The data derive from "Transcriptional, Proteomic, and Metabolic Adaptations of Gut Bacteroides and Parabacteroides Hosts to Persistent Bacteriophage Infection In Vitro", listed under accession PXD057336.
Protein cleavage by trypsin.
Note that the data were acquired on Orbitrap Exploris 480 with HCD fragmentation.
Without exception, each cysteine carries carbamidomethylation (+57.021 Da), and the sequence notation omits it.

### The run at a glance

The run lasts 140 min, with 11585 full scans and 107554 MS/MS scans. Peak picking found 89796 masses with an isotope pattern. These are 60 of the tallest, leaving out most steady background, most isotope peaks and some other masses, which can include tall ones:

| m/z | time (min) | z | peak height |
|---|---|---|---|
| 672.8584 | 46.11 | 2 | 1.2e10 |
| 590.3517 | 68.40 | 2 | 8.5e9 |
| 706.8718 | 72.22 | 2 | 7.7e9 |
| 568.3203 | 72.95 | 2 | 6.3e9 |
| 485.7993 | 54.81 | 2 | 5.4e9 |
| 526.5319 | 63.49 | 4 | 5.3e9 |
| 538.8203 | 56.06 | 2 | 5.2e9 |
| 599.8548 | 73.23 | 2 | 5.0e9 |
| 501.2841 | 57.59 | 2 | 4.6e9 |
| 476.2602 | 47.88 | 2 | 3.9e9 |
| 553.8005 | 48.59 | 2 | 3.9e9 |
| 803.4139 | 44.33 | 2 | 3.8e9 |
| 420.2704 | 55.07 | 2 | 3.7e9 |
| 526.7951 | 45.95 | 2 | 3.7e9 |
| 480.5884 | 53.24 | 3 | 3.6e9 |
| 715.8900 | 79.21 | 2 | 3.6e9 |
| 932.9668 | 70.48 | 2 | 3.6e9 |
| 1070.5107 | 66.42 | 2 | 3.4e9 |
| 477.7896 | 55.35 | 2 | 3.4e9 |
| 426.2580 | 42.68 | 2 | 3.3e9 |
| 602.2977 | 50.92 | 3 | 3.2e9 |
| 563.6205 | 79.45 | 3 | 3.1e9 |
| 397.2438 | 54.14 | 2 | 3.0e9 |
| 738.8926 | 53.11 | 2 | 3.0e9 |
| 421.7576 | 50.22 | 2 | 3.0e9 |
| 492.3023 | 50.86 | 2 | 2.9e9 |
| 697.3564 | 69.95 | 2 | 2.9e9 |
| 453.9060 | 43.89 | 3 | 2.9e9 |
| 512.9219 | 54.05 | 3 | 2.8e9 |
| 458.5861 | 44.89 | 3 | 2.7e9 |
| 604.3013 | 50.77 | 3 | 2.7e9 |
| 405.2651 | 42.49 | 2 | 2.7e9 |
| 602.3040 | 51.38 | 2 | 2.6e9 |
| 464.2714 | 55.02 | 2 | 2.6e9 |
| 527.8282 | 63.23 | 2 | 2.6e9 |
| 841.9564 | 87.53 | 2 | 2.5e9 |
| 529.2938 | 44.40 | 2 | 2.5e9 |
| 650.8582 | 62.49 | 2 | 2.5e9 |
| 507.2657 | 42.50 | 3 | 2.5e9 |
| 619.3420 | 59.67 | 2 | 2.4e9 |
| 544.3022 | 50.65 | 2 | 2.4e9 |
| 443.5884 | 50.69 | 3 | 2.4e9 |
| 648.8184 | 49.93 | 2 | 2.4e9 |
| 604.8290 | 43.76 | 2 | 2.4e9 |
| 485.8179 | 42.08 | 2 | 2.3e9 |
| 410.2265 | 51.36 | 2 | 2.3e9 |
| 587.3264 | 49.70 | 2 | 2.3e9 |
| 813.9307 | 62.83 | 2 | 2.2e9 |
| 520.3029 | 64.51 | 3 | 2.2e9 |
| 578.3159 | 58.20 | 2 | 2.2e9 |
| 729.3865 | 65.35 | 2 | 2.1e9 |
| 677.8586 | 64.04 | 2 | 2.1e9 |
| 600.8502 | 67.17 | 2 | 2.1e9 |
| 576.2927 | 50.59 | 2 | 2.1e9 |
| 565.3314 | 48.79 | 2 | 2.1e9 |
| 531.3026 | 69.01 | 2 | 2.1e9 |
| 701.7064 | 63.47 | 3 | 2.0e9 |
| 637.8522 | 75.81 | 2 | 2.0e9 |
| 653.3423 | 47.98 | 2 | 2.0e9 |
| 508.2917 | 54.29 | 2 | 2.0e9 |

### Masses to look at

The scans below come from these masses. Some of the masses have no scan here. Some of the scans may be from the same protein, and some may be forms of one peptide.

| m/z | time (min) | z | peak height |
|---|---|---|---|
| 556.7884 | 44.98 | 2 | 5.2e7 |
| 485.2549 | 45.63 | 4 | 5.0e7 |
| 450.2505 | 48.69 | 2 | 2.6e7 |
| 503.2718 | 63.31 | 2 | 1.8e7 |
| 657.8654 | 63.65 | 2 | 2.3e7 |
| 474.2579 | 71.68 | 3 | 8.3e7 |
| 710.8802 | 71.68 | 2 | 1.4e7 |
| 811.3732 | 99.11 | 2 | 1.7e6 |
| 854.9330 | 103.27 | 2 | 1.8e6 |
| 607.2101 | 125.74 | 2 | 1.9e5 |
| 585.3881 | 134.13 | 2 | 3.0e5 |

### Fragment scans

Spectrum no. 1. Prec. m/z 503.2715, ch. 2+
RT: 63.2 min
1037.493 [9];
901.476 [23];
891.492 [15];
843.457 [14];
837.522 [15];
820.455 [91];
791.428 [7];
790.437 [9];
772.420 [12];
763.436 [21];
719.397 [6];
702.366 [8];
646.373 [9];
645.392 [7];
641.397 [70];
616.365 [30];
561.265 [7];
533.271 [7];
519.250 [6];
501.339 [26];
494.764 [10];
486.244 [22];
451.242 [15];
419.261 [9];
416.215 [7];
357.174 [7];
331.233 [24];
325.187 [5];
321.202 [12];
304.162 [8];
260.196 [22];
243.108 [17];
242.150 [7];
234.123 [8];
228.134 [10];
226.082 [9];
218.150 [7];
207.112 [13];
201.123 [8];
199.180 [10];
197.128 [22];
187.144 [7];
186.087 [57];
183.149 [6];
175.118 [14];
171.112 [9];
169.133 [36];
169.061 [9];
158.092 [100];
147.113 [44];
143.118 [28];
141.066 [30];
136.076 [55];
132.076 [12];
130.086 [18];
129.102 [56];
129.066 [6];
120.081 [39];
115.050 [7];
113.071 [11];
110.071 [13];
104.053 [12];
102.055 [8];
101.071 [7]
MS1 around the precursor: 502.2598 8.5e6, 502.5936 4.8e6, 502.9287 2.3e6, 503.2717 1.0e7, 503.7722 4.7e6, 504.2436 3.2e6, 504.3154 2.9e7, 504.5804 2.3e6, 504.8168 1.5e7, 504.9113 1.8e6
Peaks accounted for: 101.07 (internal AG-CO), 120.08 (imm. F), 129.07 (internal AG), 129.10 (y1-H2O), 130.09 (y1-NH3), 143.12 (internal GI-CO), 147.11 (y1), 158.09 (a2), 169.06 (b2-NH3), 171.11 (internal GI), 186.09 (b2), 226.08 (b3-NH3), 242.15 (internal GIA), 243.11 (b3), 260.20 (y2), 331.23 (y3), 357.17 (internal DGIA), 501.34 (y5), 616.37 (y6), 763.44 (y7), 820.46 (y8), 891.49 (y9)
Candidate: NAGFDGIALK
Probability: 0.99
Protein: non-reducing end alpha-L-arabinofuranosidase (DWX27_15865, A0A3E4KYI9, Bacteroides intestinalis)

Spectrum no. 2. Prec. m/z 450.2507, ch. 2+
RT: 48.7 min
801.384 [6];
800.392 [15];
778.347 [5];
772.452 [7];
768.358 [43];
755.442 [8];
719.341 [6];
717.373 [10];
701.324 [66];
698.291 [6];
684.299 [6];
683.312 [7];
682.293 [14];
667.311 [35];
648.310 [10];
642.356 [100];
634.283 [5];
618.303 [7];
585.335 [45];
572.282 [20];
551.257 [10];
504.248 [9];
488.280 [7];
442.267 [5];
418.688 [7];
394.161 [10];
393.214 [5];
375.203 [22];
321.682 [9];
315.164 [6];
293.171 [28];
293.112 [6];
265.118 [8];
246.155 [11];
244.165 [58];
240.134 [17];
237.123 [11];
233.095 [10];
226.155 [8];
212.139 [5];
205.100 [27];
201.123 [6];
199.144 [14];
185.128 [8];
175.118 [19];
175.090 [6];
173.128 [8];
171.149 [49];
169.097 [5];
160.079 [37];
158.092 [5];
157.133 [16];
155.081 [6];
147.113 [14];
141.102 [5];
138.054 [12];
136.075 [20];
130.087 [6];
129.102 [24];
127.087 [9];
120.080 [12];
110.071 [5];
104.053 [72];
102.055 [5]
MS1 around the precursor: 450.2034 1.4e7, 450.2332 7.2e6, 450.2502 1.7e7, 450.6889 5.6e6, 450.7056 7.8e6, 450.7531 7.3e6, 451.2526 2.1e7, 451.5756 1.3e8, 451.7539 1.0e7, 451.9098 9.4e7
Peaks accounted for: 102.06 (imm. E), 158.09 (y1-NH3), 175.12 (y1), 240.13 (b3-H2O), 246.16 (y2), 293.17 (y5^2), 315.16 (b4), 321.68 (y6^2), 375.20 (y3), 488.28 (y4), 585.34 (y5), 642.36 (y6), 755.44 (y7)
Candidate: GSIGPLEAR
Probability: 0.99
Protein: non-reducing end alpha-L-arabinofuranosidase (DWX27_15865, A0A3E4KYI9, Bacteroides intestinalis)

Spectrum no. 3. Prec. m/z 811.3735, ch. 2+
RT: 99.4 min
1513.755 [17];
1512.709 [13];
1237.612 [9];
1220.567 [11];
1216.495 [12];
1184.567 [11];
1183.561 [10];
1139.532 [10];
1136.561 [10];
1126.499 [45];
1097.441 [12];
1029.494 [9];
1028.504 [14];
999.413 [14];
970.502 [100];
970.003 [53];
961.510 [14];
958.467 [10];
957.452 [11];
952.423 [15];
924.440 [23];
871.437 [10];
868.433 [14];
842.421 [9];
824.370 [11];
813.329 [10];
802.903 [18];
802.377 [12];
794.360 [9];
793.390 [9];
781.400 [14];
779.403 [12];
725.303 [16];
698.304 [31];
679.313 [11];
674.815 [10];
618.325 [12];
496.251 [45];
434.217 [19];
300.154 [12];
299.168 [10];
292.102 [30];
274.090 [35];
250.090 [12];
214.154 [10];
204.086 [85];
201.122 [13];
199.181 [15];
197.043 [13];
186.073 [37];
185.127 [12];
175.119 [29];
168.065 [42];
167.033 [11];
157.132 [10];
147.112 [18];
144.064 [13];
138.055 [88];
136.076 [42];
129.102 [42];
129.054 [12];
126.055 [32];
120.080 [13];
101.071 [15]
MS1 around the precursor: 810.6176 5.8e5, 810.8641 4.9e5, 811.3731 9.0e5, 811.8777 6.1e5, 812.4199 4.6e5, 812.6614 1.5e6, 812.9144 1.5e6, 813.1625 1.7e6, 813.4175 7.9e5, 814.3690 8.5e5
Peaks accounted for: no ion series assigned
Candidate: unknown

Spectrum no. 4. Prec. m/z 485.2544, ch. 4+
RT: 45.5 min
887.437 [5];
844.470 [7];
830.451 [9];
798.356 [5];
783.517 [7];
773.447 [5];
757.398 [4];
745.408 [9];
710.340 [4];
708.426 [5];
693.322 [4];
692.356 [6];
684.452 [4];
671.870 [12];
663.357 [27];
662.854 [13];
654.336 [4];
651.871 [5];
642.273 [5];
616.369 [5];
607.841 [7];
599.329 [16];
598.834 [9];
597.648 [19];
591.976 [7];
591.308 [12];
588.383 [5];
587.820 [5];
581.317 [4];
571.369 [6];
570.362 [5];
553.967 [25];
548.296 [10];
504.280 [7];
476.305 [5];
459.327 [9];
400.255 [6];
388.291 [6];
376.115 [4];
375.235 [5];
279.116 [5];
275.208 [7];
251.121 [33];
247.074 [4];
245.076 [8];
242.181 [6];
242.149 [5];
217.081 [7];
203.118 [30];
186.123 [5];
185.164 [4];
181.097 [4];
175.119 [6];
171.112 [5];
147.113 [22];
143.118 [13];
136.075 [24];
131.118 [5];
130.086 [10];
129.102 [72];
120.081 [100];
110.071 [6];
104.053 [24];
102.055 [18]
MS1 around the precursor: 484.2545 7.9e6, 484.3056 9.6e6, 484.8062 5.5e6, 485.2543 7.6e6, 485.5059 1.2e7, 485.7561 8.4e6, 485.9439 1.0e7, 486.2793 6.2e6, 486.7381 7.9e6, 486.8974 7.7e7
Peaks accounted for: no ion series assigned
Candidate: unassigned

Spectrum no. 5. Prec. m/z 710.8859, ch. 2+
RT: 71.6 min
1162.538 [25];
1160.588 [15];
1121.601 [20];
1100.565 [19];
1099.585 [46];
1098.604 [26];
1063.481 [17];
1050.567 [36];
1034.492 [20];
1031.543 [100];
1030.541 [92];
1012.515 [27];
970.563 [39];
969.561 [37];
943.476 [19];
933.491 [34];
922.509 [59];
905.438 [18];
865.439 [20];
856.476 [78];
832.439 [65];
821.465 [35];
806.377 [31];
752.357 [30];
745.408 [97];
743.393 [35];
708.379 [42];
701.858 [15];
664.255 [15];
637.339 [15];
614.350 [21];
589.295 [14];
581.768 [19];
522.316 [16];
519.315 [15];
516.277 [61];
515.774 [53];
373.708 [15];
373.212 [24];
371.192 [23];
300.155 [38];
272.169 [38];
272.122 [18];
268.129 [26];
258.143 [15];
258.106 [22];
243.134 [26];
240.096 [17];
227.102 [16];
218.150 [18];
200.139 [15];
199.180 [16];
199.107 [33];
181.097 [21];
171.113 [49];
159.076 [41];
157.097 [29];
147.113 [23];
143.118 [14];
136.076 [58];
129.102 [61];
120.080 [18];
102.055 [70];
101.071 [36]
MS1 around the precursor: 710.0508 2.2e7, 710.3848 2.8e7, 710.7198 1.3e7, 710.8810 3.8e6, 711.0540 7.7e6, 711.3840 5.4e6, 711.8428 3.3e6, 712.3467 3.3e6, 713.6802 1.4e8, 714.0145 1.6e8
Peaks accounted for: 101.07 (imm. Q), 159.08 (a2), 272.17 (y2), 300.16 (b3), 371.19 (b4), 522.32 (y4), 637.34 (y5), 708.38 (y6), 821.47 (y7), 922.51 (y8), 1012.52 (b10), 1050.57 (y9), 1121.60 (y10)
Candidate: ADLAQTLADLHPR
Probability: 0.90
Protein: non-reducing end alpha-L-arabinofuranosidase (DWX27_15865, A0A3E4KYI9, Bacteroides intestinalis)
Apparently also in the isolation window: VGDTKIELLEPTSPESTIAK (3+), giving 147.11 (y1), 157.10 (b2), 218.15 (y2), 272.12 (b3), 519.32 (y5), 614.35 (b6), 743.39 (b7), 745.41 (y7), 832.44 (y8), 856.48 (b8), 933.49 (y9), 969.56 (b9), 1030.54 (y10), 1098.60 (b10)

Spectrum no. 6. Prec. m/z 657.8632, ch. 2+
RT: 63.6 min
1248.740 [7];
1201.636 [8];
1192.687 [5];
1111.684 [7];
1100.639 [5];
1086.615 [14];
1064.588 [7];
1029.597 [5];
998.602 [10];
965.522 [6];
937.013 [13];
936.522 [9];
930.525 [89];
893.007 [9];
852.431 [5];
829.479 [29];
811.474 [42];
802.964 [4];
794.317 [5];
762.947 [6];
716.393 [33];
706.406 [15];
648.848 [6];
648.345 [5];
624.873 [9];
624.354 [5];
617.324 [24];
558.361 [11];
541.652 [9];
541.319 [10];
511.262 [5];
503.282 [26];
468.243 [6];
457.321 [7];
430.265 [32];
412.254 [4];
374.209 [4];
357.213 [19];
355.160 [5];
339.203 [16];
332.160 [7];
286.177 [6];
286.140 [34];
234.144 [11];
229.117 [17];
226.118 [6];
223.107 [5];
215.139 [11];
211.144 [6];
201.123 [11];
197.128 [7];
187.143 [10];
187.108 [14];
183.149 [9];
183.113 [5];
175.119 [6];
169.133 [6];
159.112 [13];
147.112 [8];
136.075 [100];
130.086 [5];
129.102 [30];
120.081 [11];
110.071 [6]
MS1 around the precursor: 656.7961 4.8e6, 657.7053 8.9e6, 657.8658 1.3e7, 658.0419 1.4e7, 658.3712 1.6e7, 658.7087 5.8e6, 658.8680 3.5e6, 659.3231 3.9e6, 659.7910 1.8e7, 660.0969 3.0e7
Peaks accounted for: 129.10 (y1-H2O), 130.09 (y1-NH3), 147.11 (y1), 201.12 (a2), 229.12 (b2), 286.14 (b3), 468.24 (b5-H2O), 503.28 (y5), 617.32 (y6), 716.39 (y7), 811.47 (y8-H2O), 829.48 (y8), 930.53 (y9), 1029.60 (y10), 1086.62 (y11), 1201.64 (y12)
Candidate: LDGVTLVNPSATK
Probability: 0.99
Protein: non-reducing end alpha-L-arabinofuranosidase (DWX27_15865, A0A3E4KYI9, Bacteroides intestinalis)
Apparently also in the isolation window: VSYPIYHINNIVKPVSK (3+), giving 187.11 (b2), 234.14 (y2), 430.27 (y4), 558.36 (y5), 998.60 (y9), 1111.68 (y10), 1248.74 (y11)

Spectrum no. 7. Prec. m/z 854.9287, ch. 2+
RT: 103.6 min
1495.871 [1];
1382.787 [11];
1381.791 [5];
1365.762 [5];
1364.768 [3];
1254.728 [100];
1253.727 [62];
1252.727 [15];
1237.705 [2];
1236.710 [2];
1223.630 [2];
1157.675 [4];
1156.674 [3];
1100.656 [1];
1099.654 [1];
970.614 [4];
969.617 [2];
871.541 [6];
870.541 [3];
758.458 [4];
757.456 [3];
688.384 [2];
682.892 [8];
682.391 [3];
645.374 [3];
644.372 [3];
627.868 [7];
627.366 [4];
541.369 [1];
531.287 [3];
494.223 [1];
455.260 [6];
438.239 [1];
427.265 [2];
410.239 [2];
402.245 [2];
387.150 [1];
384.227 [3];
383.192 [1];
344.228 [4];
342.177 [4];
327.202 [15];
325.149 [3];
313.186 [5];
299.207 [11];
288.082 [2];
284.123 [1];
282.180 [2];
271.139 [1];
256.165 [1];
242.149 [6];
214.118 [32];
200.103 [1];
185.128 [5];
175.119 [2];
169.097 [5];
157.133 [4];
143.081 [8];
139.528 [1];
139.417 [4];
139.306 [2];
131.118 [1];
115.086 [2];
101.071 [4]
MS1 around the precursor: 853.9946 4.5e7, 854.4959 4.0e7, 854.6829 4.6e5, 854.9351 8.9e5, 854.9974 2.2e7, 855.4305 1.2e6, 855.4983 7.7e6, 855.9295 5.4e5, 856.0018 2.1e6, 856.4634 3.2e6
Peaks accounted for: 288.08 (b3), 387.15 (b4), 541.37 (y5), 758.46 (y7-NH3), 1223.63 (y11)
Candidate: N(deam)GDVVEMTSYAPLLAK
Probability: 0.25
Protein: non-reducing end alpha-L-arabinofuranosidase (DWX27_15865, A0A3E4KYI9, Bacteroides intestinalis), if the peptide is right

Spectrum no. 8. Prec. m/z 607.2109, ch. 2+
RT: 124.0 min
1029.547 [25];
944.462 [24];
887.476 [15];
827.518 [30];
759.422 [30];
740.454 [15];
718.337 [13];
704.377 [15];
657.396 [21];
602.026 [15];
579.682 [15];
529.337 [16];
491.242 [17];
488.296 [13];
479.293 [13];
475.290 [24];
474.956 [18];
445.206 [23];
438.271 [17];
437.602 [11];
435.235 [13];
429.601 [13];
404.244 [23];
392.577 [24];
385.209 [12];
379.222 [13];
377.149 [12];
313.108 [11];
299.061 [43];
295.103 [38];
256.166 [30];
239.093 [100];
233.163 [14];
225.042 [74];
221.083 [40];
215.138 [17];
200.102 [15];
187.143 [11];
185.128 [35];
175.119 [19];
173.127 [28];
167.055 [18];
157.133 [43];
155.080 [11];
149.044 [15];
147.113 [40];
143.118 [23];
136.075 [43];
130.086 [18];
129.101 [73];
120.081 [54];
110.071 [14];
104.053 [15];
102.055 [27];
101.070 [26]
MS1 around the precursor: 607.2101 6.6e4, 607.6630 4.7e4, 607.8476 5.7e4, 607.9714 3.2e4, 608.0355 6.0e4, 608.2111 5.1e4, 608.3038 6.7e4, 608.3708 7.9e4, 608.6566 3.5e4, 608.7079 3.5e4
Peaks accounted for: no ion series assigned
Candidate: unidentified

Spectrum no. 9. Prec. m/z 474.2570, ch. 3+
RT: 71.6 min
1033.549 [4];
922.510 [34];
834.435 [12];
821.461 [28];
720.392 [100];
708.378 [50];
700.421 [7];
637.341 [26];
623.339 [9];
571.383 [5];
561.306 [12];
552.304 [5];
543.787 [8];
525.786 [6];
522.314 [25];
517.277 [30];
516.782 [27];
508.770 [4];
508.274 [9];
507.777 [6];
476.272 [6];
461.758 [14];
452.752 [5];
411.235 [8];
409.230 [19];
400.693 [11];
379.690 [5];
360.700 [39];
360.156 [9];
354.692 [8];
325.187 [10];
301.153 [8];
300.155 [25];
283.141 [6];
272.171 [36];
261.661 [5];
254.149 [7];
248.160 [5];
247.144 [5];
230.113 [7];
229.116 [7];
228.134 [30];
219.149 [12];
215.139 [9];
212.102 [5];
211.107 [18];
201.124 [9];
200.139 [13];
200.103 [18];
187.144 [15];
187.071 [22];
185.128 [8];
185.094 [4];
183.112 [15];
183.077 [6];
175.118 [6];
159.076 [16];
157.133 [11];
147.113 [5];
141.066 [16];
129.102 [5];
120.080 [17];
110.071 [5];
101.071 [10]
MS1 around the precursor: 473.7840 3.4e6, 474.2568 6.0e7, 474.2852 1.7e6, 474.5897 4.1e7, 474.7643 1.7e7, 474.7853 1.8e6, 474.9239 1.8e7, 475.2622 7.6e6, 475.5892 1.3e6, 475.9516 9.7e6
Same neutral mass as scan 5, at another charge and at about the same time. Shared peaks include that scan's b3, y2, y4, y5, y6, y7 and y8.
Peaks accounted for: 101.07 (imm. Q), 110.07 (imm. H), 157.13 (internal LA-CO), 159.08 (a2), 175.12 (y1), 185.13 (internal LA), 187.07 (b2), 187.14 (internal TL-CO), 200.10 (internal AQ), 201.12 (internal DL-CO), 212.10 (internal QT-H2O), 215.14 (internal TL), 229.12 (internal DL), 230.11 (internal QT), 261.66 (y4^2), 272.17 (y2), 300.16 (b3), 354.69 (y6^2), 409.23 (y3), 411.24 (y7^2), 452.75 (y8-H2O^2), 461.76 (y8^2), 516.78 (y9-H2O^2), 517.28 (y9-NH3^2), 522.31 (y4), 525.79 (y9^2), 552.30 (y10-H2O^2), 561.31 (y10^2), 637.34 (y5), 708.38 (y6), 821.46 (y7), 922.51 (y8), 1033.55 (y9-NH3)
Candidate: ADLAQTLADLHPR
Probability: 0.99
Protein: non-reducing end alpha-L-arabinofuranosidase (DWX27_15865, A0A3E4KYI9, Bacteroides intestinalis)
Apparently also in the isolation window: INPFDLTK (2+), giving 147.11 (y1), 228.13 (b2), 248.16 (y2), 325.19 (b3), 476.27 (y4), 623.34 (y5), 720.39 (y6), 834.44 (y7)

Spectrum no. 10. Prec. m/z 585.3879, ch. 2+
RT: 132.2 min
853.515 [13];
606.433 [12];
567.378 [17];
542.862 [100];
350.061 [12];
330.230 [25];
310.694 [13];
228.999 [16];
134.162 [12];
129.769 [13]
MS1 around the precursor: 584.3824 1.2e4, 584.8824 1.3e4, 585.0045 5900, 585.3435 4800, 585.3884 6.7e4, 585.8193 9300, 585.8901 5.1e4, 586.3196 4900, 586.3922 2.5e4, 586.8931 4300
Peaks accounted for: 567.38 (b5)
Candidate: IVQILSKQIK
Probability: 0.25
Protein: Helicase ATP-binding domain-containing protein (KQP68_11825, A0ABD7UAW2, Bacteroides thetaiotaomicron), if the peptide is right

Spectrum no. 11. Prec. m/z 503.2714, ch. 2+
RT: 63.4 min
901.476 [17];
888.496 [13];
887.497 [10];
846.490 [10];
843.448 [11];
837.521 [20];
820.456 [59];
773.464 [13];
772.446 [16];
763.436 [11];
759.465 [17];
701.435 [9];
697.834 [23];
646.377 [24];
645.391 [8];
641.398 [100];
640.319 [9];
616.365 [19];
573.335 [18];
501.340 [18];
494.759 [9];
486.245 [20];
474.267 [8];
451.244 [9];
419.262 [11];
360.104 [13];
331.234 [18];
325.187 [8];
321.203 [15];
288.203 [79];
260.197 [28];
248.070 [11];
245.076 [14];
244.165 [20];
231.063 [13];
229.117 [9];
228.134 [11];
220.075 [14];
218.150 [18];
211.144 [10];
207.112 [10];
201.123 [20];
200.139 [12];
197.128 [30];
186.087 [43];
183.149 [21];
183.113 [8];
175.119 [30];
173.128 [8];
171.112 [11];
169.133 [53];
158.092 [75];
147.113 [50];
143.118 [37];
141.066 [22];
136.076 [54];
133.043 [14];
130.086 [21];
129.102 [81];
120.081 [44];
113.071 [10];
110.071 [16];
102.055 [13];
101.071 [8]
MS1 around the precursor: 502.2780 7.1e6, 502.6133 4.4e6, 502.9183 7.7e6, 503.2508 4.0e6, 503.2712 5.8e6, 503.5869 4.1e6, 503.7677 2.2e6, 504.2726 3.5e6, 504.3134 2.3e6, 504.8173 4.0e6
The same precursor as scan 1 and at about the same time. The peaks in common include scan 1's b2, y1, y2, y3, y5, y6, y7 and y8.
Peaks accounted for: 120.08 (imm. F), 129.10 (y1-H2O), 130.09 (y1-NH3), 147.11 (y1), 158.09 (a2), 186.09 (b2), 260.20 (y2), 331.23 (y3), 494.76 (prec-NH3^2), 501.34 (y5), 616.37 (y6), 763.44 (y7), 820.46 (y8)
Candidate: NAGFDGIALK
Probability: 0.99
Protein: non-reducing end alpha-L-arabinofuranosidase (DWX27_15865, A0A3E4KYI9, Bacteroides intestinalis)
Apparently also in the isolation window: IDDEFDAKVADLR (3+), giving 175.12 (y1), 229.12 (b2), 288.20 (y2), 474.27 (y4), 573.34 (y5), 701.44 (y6), 887.50 (y8)

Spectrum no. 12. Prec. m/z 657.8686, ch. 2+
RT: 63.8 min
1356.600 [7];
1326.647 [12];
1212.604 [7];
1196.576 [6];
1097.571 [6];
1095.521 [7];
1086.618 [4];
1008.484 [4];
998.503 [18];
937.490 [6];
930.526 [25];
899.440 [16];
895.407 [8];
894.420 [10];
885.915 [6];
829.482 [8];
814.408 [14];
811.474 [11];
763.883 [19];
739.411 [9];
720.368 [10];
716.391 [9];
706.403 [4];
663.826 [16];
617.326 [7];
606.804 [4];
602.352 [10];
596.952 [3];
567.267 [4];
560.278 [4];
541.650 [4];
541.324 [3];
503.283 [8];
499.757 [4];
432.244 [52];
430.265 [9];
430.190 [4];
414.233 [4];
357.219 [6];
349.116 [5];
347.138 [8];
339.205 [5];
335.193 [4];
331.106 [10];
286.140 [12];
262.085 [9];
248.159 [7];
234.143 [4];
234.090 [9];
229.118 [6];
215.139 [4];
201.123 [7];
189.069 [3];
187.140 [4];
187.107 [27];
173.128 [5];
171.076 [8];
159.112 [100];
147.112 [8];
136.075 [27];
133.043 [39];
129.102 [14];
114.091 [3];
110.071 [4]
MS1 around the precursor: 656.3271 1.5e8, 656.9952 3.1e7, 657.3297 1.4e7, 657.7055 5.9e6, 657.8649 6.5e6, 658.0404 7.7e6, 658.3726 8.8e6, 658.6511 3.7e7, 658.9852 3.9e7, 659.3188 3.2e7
Same precursor as scan 6 and at about the same time. Shared peaks include scan 6's b3, y1, y5, y6, y7, y8, y9 and y11.
Peaks accounted for: 129.10 (y1-H2O), 147.11 (y1), 201.12 (a2), 229.12 (b2), 248.16 (y2), 286.14 (b3), 503.28 (y5), 617.33 (y6), 716.39 (y7), 811.47 (y8-H2O), 829.48 (y8), 930.53 (y9), 1086.62 (y11)
Candidate: LDGVTLVNPSATK
Probability: 0.99
Protein: non-reducing end alpha-L-arabinofuranosidase (DWX27_15865, A0A3E4KYI9, Bacteroides intestinalis)
Apparently also in the isolation window: SVCTSINDVVCHGIPSTK (3+), giving 187.11 (b2), 335.19 (y3), 347.14 (b3), 432.24 (y4), 602.35 (y6), 739.41 (y7), 899.44 (y8), 998.50 (y9), 1097.57 (y10), 1212.60 (y11), 1326.65 (y12)

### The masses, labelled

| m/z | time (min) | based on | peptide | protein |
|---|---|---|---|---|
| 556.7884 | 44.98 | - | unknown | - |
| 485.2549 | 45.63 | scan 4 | unknown | - |
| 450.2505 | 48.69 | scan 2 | GSIGPLEAR | non-reducing end alpha-L-arabinofuranosidase (A0A3E4KYI9) |
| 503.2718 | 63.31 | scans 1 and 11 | NAGFDGIALK | non-reducing end alpha-L-arabinofuranosidase (A0A3E4KYI9) |
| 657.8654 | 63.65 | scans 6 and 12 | LDGVTLVNPSATK | non-reducing end alpha-L-arabinofuranosidase (A0A3E4KYI9) |
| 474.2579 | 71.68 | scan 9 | ADLAQTLADLHPR | non-reducing end alpha-L-arabinofuranosidase (A0A3E4KYI9) |
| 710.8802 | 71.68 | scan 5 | ADLAQTLADLHPR | non-reducing end alpha-L-arabinofuranosidase (A0A3E4KYI9) |
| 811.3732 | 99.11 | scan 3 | unknown | - |
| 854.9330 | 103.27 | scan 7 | N(deam)GDVVEMTSYAPLLAK (only a guess) | non-reducing end alpha-L-arabinofuranosidase (A0A3E4KYI9), if the peptide is right |
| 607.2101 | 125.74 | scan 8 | unknown | - |
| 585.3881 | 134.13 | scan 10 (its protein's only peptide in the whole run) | IVQILSKQIK (only a guess) | Helicase ATP-binding domain-containing protein (A0ABD7UAW2), if the peptide is right (rests on one peptide) |

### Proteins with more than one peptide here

- Scans 1, 2, 5, 6, 9, 11 and 12: 4 peptides of non-reducing end alpha-L-arabinofuranosidase (DWX27_15865, A0A3E4KYI9, Bacteroides intestinalis). These scans cover residues 303-312, 407-419, 442-450 and 782-794 of its 842 residues. Scan 7 may belong here too.